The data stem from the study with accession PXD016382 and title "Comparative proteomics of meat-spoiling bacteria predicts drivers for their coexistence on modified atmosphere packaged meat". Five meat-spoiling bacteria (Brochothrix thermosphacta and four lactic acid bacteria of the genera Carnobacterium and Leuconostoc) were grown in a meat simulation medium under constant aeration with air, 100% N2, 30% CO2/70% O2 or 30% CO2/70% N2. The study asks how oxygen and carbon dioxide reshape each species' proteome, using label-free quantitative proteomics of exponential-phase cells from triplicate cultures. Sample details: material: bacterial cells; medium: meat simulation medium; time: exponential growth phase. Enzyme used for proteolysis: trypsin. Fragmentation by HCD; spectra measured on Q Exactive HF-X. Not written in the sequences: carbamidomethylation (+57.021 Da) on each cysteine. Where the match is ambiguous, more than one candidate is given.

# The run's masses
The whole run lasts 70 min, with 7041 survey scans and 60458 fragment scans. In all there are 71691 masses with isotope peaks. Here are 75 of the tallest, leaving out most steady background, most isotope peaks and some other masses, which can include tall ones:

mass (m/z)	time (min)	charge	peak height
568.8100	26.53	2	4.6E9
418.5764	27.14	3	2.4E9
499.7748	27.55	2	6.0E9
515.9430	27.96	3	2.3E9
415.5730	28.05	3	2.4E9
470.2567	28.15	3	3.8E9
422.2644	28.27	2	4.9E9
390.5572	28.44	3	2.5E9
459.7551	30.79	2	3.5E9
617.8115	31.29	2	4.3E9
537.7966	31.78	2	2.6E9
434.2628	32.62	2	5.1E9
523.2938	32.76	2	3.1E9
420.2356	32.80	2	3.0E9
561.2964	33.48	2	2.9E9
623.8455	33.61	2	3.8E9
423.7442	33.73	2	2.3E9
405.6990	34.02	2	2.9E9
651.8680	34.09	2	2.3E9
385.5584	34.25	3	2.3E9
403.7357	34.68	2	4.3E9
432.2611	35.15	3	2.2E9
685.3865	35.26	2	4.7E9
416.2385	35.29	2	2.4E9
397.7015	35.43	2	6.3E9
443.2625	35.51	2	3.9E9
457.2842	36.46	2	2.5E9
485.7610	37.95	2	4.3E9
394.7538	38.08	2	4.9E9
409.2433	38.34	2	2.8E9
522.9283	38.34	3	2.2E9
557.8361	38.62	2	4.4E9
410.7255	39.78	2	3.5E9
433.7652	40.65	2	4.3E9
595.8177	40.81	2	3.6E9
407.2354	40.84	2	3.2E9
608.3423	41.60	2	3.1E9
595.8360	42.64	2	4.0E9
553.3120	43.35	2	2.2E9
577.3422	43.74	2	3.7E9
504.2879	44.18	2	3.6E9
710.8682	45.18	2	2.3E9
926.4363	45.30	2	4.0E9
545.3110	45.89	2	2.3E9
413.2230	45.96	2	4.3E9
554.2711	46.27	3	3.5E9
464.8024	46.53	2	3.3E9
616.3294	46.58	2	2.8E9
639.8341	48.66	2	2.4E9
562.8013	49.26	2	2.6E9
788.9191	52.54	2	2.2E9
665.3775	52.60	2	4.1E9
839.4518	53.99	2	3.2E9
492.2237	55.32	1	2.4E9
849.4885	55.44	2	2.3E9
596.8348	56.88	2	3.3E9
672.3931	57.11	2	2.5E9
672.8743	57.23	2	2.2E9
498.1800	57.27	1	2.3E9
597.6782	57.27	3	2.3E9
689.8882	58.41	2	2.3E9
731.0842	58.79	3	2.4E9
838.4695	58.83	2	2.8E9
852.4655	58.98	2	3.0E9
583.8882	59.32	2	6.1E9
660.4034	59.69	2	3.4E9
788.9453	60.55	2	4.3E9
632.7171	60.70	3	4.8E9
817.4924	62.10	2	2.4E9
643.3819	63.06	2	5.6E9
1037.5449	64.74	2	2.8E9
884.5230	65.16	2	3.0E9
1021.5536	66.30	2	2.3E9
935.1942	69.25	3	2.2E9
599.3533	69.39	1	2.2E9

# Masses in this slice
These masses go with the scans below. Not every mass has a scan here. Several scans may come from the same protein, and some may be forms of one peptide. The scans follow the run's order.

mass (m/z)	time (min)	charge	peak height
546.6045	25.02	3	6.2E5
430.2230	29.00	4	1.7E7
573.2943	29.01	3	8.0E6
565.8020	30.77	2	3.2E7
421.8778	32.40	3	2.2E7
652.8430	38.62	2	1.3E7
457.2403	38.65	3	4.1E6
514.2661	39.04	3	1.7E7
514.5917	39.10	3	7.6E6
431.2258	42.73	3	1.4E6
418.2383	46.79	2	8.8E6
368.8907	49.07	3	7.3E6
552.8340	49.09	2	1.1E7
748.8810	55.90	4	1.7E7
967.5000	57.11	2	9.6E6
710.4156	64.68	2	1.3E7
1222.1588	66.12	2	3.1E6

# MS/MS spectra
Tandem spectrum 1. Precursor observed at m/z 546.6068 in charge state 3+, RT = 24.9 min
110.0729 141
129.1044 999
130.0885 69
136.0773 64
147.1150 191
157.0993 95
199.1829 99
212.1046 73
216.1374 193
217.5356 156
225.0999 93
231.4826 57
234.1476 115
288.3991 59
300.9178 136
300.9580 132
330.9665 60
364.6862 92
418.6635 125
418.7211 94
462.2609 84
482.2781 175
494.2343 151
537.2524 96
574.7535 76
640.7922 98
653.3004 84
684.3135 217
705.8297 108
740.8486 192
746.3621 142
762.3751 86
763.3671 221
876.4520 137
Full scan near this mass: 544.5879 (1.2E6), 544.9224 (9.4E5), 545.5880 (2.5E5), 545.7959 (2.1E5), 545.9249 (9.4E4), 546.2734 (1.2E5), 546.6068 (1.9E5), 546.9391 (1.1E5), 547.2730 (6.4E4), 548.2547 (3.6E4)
Fragment annotation:
110.0729	immonium H
129.1044	a2
130.0885	y1-NH3
136.0773	immonium Y
147.1150	y1
157.0993	b2
216.1374	y2-H2O
225.0999	int. SH
234.1476	y2
364.6862	y6²⁺
462.2609	y4
494.2343	y12³⁺
640.7922	y10²⁺
684.3135	y11²⁺
740.8486	y12²⁺
746.3621	b7
Possible sequences:
#1 GVISHHDYHEEVSK with an M+1 precursor: confident

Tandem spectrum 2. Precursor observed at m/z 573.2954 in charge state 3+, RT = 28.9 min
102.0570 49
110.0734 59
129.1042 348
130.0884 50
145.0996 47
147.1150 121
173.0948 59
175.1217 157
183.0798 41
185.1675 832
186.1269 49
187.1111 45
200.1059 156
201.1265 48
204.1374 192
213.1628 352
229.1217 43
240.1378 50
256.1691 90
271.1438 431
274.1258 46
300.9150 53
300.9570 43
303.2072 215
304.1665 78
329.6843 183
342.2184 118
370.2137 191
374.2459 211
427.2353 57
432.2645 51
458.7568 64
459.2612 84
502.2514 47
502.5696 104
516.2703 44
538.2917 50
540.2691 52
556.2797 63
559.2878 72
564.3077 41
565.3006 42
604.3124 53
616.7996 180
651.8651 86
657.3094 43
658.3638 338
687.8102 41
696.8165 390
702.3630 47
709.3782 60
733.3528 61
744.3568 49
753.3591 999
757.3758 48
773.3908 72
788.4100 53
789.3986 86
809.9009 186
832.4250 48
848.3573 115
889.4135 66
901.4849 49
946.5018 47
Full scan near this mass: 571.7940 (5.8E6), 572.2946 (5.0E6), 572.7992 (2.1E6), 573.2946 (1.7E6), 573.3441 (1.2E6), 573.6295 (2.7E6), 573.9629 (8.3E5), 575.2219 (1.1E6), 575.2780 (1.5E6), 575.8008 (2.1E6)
Fragment annotation:
102.0570	immonium E
175.1217	y1
185.1675	a2
213.1628	b2
274.1258	int. LC
304.1665	y2
329.6843	y5²⁺
432.2645	y3
540.2691	y13³⁺
559.2878	y9²⁺
616.7996	y10²⁺
658.3638	y5
687.8102	y11-H2O²⁺
696.8165	y11²⁺
744.3568	y12-H2O²⁺
753.3591	y12²⁺
773.3908	y6
809.9009	y13²⁺
901.4849	y7
Possible sequences:
#1 VILCDSEKDPEKER: confident

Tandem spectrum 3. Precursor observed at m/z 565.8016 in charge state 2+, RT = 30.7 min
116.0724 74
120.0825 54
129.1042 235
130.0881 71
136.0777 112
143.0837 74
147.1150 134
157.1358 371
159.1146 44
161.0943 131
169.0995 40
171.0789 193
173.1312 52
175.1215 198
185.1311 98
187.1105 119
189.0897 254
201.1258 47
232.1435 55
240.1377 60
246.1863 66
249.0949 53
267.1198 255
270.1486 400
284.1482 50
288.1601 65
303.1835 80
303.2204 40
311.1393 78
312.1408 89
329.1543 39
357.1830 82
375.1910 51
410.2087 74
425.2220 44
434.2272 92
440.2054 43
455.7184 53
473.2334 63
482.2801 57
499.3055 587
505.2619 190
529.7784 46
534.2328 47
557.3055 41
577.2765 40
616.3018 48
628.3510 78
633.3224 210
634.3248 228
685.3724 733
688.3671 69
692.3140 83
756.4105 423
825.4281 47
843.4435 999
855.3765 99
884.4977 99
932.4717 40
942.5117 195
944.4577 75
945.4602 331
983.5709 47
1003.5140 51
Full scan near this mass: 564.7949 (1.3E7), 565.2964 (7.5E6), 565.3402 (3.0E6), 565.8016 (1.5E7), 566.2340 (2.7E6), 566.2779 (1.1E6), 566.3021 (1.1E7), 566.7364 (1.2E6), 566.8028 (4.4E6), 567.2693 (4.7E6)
Fragment annotation:
159.1146	int. VS-CO
161.0943	a2
169.0995	int. VS-H2O
171.0789	b2-H2O
173.1312	int. TV-CO
175.1215	y1
187.1105	int. VS
189.0897	b2
201.1258	int. TV
270.1486	b3-H2O
288.1601	b3
357.1830	b4-H2O
375.1910	b4
482.2801	y4-NH3
499.3055	y4
628.3510	y5
685.3724	y6
756.4105	y7
825.4281	y8-H2O
843.4435	y8
942.5117	y9
Possible sequences:
#1 STVSAGEPLNR: confident

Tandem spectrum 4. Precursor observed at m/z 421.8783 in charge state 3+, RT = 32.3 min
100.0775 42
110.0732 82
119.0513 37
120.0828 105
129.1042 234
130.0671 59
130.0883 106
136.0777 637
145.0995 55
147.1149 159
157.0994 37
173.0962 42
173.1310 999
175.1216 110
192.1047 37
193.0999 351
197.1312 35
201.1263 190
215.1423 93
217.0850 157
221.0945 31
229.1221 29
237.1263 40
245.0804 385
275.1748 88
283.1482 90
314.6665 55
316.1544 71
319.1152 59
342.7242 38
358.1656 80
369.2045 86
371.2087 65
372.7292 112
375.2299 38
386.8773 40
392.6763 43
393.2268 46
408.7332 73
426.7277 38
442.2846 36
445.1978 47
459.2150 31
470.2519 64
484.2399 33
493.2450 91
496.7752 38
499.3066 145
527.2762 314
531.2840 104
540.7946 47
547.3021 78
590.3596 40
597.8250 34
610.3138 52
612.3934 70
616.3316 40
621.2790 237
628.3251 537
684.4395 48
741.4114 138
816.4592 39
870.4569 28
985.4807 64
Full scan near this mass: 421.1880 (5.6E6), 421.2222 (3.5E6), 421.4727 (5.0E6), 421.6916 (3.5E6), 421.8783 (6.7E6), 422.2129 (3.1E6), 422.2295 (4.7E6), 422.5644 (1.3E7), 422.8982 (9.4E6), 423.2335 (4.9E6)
Fragment annotation: no ion series assigned
Possible sequences: unidentified

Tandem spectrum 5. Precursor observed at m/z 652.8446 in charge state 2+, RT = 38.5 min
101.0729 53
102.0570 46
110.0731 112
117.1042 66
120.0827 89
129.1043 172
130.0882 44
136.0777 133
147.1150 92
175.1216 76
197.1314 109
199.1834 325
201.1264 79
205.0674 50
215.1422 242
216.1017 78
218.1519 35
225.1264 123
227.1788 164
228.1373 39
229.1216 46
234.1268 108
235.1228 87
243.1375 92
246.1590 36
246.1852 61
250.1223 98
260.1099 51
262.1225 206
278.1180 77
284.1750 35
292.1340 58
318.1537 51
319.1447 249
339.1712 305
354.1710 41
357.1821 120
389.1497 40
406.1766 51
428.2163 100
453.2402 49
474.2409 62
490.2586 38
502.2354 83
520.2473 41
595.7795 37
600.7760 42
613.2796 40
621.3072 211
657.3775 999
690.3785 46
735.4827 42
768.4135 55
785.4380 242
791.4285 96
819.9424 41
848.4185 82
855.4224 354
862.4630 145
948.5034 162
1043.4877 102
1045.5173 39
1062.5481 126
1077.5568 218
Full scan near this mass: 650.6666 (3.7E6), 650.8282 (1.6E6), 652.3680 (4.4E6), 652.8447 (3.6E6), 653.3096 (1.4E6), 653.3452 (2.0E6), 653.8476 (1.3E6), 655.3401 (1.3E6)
Fragment annotation:
101.0729	immonium Q
102.0570	a1
136.0777	immonium Y
175.1216	y1
215.1422	a2
225.1264	b2-H2O
243.1375	b2
246.1590	y2
339.1712	b3-H2O
357.1821	b3
406.1766	int. NYQ
502.2354	b4-H2O
520.2473	b4
657.3775	y6
768.4135	y7-NH3
785.4380	y7
948.5034	y8
1045.5173	y9-NH3
1062.5481	y9
Possible sequences:
#1 ELNYQPNSLAR: confident
Likely co-fragmented peptide: NFGMPHPEGYR, 2+, precursor 652.81. Ions: b2 262.1225, b3 319.1447, y5 621.3072, y7 855.4224, y9 1043.4877

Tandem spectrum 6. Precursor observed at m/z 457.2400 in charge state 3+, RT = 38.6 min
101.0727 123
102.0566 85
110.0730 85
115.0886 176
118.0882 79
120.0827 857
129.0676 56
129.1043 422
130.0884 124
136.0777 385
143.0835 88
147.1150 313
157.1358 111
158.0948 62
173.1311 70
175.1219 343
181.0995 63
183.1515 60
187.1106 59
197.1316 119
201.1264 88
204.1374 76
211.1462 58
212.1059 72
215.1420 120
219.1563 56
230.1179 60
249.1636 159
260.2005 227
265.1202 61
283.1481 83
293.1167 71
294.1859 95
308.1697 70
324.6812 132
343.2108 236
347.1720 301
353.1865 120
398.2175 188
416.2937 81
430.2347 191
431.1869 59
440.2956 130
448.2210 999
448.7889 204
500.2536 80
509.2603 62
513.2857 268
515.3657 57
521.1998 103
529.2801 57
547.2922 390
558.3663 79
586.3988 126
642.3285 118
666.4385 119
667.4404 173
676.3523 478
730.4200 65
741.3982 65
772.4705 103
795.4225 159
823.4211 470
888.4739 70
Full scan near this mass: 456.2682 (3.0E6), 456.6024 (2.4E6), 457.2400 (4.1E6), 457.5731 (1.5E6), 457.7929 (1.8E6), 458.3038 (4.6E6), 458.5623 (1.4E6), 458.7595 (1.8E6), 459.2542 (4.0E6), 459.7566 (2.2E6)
Fragment annotation:
120.0827	immonium F
136.0777	immonium Y
157.1358	a2
158.0948	y1-NH3
173.1311	int. VT-CO
175.1219	y1
201.1264	int. VT
347.1720	y3
448.2210	y4
513.2857	b5
529.2801	y5-H2O
547.2922	y5
676.3523	b6
795.4225	a7
823.4211	b7
Possible sequences:
#1 AIRGDYFVTGDR: confident

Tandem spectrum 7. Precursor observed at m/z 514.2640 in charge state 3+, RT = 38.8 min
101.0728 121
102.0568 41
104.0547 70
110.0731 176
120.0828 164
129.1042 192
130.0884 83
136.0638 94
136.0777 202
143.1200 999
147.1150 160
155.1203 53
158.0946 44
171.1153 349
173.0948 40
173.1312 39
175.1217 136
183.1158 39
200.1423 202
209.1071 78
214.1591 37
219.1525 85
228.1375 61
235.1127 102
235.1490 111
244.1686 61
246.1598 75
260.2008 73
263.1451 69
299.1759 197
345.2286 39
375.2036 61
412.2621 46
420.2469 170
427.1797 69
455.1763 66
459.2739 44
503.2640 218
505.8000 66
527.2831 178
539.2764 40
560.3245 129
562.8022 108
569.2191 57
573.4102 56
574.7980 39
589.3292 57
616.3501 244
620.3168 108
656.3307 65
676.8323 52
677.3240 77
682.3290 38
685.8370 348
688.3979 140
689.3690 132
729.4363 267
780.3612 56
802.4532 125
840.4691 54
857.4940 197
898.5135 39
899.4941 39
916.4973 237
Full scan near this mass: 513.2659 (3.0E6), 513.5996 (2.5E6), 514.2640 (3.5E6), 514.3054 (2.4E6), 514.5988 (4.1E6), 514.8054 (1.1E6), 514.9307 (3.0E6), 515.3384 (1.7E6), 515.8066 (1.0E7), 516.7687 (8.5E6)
Fragment annotation:
102.0568	immonium E
104.0547	immonium M
110.0731	immonium H
143.1200	a2
158.0946	y1-NH3
171.1153	b2
175.1217	y1
200.1423	int. NL-CO
209.1071	int. AH
228.1375	int. NL
345.2286	y3
455.1763	int. MDAH
459.2739	y4
527.2831	y9²⁺
560.3245	y5
562.8022	y10²⁺
620.3168	y11²⁺
676.8323	y12-H2O²⁺
677.3240	y12-NH3²⁺
685.8370	y12²⁺
689.3690	y6
802.4532	y7
916.4973	y8
Possible sequences:
#1 AVMDAHNLETNGIR: confident
Likely co-fragmented peptide: AVQLIQEAR, 2+, precursor 514.31. Ions: y2 246.1598, b3 299.1759, y3 375.2036, b4 412.2621, y4 503.2640, y5 616.3501, y6 729.4363, y7 857.4940

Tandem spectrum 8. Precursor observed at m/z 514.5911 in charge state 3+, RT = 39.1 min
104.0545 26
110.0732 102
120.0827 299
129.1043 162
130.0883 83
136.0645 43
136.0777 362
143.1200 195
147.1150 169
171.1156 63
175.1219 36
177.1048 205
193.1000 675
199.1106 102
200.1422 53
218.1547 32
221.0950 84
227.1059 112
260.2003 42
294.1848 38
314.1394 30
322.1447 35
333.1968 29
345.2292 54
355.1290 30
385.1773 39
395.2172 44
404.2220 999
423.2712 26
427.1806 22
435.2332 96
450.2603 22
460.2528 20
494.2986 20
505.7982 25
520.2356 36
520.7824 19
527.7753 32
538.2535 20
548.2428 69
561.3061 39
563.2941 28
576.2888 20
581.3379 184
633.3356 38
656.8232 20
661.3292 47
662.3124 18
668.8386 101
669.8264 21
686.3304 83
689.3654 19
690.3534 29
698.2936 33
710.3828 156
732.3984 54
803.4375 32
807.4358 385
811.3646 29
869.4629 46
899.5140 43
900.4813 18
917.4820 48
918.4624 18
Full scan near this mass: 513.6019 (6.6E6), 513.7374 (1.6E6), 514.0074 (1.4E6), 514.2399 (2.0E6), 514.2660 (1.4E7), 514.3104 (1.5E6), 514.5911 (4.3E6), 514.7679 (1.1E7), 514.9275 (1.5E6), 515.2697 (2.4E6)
Relative to scan 7, the neutral mass is about 0.98 Da heavier. Recurring here: that scan's b2, y1 and y3. Moved by the same mass, divided by the ion's charge: scan 7's y5 to 561.3061, y6 to 690.3534, y7 to 803.4375, y8 to 917.4820, y9²⁺ to 527.7753.
Fragment annotation:
104.0545	immonium M
110.0732	immonium H
143.1200	a2
171.1156	b2
175.1219	y1
345.2292	y3
527.7753	y9²⁺
561.3061	y5
563.2941	y10²⁺
686.3304	y12²⁺
690.3534	y6
803.4375	y7
917.4820	y8
Possible sequences:
#1 AVMDAHNLETN[Deamidated]GIR: fairly confident

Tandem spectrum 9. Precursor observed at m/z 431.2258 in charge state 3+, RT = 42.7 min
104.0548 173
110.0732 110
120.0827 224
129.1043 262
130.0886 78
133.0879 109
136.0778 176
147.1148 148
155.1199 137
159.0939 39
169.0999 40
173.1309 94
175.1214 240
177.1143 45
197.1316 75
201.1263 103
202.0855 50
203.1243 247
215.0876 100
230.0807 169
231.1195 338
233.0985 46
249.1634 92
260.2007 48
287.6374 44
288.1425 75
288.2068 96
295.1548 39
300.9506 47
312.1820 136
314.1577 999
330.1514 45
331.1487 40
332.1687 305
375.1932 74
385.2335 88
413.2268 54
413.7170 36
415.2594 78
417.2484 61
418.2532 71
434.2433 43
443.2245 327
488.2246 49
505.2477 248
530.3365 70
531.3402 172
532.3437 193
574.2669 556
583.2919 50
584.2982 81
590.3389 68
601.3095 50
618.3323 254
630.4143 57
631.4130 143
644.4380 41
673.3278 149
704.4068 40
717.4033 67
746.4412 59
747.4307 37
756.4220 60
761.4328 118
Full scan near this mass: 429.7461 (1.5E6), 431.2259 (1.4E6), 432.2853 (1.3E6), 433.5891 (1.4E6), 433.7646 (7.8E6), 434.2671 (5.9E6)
Fragment annotation:
104.0548	immonium M
110.0732	immonium H
120.0827	immonium F
169.0999	b2-NH3
175.1214	y1
230.0807	int. GDG
287.6374	y4²⁺
295.1548	y2-NH3
312.1820	y2
443.2245	y3
488.2246	b5-NH3
505.2477	b5
574.2669	y4
590.3389	a6
601.3095	b6-NH3
618.3323	b6
717.4033	b7
Possible sequences:
#1 KGDGFLVMMHR with an M+1 precursor: confident

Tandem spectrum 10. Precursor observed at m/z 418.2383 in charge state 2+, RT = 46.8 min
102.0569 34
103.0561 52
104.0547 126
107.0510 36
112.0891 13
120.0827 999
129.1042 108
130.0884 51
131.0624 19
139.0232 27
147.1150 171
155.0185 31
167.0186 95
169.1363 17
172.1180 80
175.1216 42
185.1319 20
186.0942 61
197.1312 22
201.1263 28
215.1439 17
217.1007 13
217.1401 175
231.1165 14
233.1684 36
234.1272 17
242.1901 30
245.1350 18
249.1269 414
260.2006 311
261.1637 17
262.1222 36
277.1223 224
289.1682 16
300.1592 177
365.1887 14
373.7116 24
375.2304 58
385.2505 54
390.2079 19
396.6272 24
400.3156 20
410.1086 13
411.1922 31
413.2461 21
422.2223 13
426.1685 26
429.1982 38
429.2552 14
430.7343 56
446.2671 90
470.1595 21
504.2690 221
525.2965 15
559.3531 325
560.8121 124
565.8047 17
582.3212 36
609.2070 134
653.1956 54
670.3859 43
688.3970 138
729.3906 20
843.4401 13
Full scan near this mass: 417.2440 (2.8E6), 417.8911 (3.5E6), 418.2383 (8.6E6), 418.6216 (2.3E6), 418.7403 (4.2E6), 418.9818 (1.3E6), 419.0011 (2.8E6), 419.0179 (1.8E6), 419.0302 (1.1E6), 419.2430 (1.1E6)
Fragment annotation:
102.0569	immonium E
120.0827	immonium F
129.1042	y1-H2O
130.0884	y1-NH3
147.1150	y1
185.1319	int. LA
242.1901	y2-H2O
249.1269	a2
260.2006	y2
277.1223	b2
300.1592	int. LAD
375.2304	y3
390.2079	b3
413.2461	int. LADI
446.2671	y4
559.3531	y5
670.3859	y6-H2O
688.3970	y6
Possible sequences:
#1 FELADIK: confident

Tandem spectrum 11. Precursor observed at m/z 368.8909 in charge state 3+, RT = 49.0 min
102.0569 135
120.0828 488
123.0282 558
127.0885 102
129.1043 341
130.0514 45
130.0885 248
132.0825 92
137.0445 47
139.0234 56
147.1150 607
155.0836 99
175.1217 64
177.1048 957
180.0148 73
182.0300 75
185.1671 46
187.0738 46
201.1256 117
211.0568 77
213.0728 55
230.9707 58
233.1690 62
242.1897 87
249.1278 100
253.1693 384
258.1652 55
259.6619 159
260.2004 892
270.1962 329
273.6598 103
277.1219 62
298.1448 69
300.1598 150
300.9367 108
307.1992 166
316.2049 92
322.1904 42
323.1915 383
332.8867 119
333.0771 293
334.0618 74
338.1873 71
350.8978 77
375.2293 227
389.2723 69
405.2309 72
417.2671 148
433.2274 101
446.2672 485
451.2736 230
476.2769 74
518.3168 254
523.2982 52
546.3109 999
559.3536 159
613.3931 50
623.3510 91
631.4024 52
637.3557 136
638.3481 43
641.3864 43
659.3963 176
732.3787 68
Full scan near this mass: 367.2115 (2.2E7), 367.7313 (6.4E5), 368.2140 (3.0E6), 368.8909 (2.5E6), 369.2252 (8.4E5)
Relative to scan 10, the neutral mass is about 269.19 Da heavier. Recurring here: scan 10's y1, y2, y3, y4 and y5. Moved by the same mass: scan 10's b2 to 546.3109 (b4 here), b3 to 659.3963 (b5 here).
Fragment annotation:
102.0569	immonium E
120.0828	immonium F
127.0885	b2-NH3²⁺
129.1043	y1-H2O
130.0885	y1-NH3
147.1150	y1
187.0738	int. AD
242.1897	y2-H2O
249.1278	int. FE-CO
253.1693	b2-NH3
260.2004	y2
270.1962	b2
273.6598	b4²⁺
277.1219	int. FE
300.1598	int. LAD
375.2293	y3
389.2723	a3
417.2671	b3
433.2274	int. RFE
446.2672	y4
518.3168	a4
546.3109	b4
559.3536	y5
631.4024	a5
641.3864	b5-H2O
659.3963	b5
Possible sequences:
#1 LRFELADIK: confident

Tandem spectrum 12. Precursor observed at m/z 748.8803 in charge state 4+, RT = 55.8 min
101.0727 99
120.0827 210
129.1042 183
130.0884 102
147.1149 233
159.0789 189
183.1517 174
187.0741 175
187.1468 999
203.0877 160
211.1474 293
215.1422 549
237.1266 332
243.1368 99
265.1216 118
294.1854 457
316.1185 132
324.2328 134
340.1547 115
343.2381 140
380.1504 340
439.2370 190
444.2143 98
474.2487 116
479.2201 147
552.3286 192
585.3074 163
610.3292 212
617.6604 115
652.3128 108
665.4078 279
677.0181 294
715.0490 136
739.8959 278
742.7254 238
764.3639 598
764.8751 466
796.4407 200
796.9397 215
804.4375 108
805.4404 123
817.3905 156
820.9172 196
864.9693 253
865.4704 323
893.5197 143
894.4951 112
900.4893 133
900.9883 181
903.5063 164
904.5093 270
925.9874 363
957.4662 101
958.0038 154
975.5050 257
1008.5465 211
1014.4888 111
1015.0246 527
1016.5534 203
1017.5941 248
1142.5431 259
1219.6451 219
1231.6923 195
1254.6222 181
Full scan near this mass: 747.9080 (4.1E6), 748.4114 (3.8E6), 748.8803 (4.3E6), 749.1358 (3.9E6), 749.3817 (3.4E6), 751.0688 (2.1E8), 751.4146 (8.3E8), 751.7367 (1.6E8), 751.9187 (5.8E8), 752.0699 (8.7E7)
Fragment annotation:
101.0727	immonium Q
120.0827	immonium F
159.0789	a2
187.0741	b2
316.1185	b3
474.2487	y4
585.3074	b5
617.6604	y16³⁺
817.3905	y7
820.9172	y14²⁺
925.9874	y16²⁺
957.4662	b9
1014.4888	b10
1142.5431	b11
Possible sequences:
#1 DAEIRPGSMGQPLLPEFTHVIDDNGQR: fairly confident
Likely co-fragmented peptide: TYDVIVDFAGAPVK, 2+, precursor 747.91. Ions: y1 147.1149, b2 265.1216, y3 343.2381, b3 380.1504, b4 479.2201, y8 804.4375, y9 903.5063

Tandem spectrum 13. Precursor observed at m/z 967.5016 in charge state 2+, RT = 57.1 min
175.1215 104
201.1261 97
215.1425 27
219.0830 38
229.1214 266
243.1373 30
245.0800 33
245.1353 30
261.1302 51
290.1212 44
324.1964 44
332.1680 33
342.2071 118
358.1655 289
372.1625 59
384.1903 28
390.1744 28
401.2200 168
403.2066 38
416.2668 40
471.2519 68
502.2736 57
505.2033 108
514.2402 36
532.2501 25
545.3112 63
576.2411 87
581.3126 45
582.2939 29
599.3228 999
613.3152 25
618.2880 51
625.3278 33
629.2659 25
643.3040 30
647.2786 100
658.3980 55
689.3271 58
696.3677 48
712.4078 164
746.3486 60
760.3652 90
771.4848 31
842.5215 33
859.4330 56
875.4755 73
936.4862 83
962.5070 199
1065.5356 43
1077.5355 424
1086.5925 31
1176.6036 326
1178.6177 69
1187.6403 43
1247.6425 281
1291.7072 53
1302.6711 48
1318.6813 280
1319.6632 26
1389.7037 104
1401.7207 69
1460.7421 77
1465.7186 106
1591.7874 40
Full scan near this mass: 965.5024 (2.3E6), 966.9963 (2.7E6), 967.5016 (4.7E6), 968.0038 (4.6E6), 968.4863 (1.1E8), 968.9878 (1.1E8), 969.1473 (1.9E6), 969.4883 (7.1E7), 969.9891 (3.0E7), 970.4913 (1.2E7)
Fragment annotation:
175.1215	y1
215.1425	a2
243.1373	b2
358.1655	b3
643.3040	b6
936.4862	y8
1065.5356	y9
1178.6177	y10
1291.7072	y11
1591.7874	b14
Possible sequences:
#1 IEDADVILEETYSLPAR: fairly confident
#2 EVIMASDTDEALLEQLR with an M+1 precursor: doubtful
Different peptides fit this precursor.
Likely co-fragmented peptide: IDELM[Oxidation]AAVDSYIPTPER, 2+, precursor 968.49. Ions: b2 229.1214, y3 401.2200, b4 471.2519, y5 599.3228, b5 618.2880, b6 689.3271, y6 712.4078, b7 760.3652, b8 859.4330, y7 875.4755, y8 962.5070, y9 1077.5355, y10 1176.6036, y11 1247.6425, y12 1318.6813, y13 1465.7186

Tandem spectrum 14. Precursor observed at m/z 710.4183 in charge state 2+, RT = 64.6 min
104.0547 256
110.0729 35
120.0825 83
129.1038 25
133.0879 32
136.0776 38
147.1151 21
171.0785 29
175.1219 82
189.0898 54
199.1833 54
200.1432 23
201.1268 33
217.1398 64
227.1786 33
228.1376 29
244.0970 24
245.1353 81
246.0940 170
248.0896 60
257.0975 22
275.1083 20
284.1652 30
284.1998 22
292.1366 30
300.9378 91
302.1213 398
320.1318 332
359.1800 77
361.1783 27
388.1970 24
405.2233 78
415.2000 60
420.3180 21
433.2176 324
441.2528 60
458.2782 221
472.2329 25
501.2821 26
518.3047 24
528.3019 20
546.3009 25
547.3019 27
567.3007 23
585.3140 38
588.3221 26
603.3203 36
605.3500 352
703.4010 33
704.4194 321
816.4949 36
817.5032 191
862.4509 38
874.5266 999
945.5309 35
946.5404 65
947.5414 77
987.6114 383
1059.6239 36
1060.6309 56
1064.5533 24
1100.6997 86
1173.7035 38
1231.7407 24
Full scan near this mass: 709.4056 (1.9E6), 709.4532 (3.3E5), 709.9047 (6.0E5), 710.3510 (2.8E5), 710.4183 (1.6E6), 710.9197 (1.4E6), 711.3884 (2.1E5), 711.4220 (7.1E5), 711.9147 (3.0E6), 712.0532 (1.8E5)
Fragment annotation:
104.0547	immonium M
120.0825	immonium F
171.0785	b2-H2O
175.1219	y1
189.0898	b2
199.1833	int. LI-CO
217.1398	int. ML-CO
227.1786	int. LI
245.1353	int. ML
284.1652	int. PSV
284.1998	int. LIG
292.1366	a3
302.1213	b3-H2O
320.1318	b3
405.2233	a4
433.2176	b4
441.2528	y4-NH3
458.2782	y4
518.3047	a5
546.3009	b5
585.3140	b6-H2O
588.3221	y5-NH3
603.3203	b6
605.3500	y5
704.4194	y6
817.5032	y7
874.5266	y8
987.6114	y9
1100.6997	y10
1231.7407	y11
Possible sequences:
#1 STMLIGLVFPSVR: confident

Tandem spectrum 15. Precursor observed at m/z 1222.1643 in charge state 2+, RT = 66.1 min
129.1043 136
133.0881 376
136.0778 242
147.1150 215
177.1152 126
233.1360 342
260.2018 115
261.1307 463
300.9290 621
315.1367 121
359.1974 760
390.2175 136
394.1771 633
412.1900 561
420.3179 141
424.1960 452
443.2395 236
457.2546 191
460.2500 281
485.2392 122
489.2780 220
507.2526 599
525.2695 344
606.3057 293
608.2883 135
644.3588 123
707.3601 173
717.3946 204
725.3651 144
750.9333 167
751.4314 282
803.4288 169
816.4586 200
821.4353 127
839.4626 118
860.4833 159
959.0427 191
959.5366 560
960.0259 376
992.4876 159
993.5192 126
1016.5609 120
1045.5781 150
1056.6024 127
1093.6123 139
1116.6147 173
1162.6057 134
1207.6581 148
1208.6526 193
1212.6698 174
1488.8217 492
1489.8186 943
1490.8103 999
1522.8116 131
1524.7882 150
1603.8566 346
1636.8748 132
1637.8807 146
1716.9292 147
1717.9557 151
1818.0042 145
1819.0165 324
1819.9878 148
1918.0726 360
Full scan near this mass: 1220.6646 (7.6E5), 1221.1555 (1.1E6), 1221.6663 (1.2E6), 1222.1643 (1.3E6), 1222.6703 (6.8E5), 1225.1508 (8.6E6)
Fragment annotation: no ion series assigned
Possible sequences: no peptide assigned

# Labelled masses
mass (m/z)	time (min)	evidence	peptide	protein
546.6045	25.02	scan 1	GVISHHDYHEEVSK with an M+1 precursor	Acyl--CoA ligase (A0A1D2KGC6)
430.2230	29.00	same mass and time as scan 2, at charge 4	VILCDSEKDPEKER	LacI family transcriptional regulator (A0A1D2K5J4)
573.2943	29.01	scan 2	VILCDSEKDPEKER	LacI family transcriptional regulator (A0A1D2K5J4)
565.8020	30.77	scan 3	STVSAGEPLNR	Acyl--CoA ligase (A0A1D2KGC6)
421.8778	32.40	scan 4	no label	-
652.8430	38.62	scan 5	ELNYQPNSLAR	LacI family transcriptional regulator (A0A1D2K5J4)
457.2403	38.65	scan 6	AIRGDYFVTGDR	Acyl--CoA ligase (A0A1D2KGC6)
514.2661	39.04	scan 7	AVMDAHNLETNGIR	LacI family transcriptional regulator (A0A1D2K5J4)
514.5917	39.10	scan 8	AVMDAHNLETN[Deamidated]GIR	LacI family transcriptional regulator (A0A1D2K5J4)
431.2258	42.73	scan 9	KGDGFLVMMHR with an M+1 precursor	Acyl--CoA ligase (A0A1D2KGC6)
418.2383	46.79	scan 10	FELADIK	Acyl--CoA ligase (A0A1D2KGC6)
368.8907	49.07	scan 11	LRFELADIK	Acyl--CoA ligase (A0A1D2KGC6)
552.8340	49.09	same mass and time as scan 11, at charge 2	LRFELADIK	Acyl--CoA ligase (A0A1D2KGC6)
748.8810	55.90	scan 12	DAEIRPGSMGQPLLPEFTHVIDDNGQR	Acyl--CoA ligase (A0A1D2KGC6)
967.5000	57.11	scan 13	IEDADVILEETYSLPAR	LacI family transcriptional regulator (A0A1D2K5J4)
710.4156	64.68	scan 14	STMLIGLVFPSVR	LacI family transcriptional regulator (A0A1D2K5J4)
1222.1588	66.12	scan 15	no label	-

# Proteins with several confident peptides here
- Scans 1, 3, 6, 9, 10, 11 and 12: 7 peptides of Acyl--CoA ligase (CNY62_06000, A0A1D2KGC6). These scans cover residues 63-73, 105-127, 291-301, 333-359 and 391-402 of its 521 residues.
- Scans 2, 5, 7, 8, 13 and 14: 5 peptides of LacI family transcriptional regulator (CNY62_08270, A0A1D2K5J4). These scans cover residues 43-53, 59-71, 93-106, 198-211 and 303-319 of its 326 residues.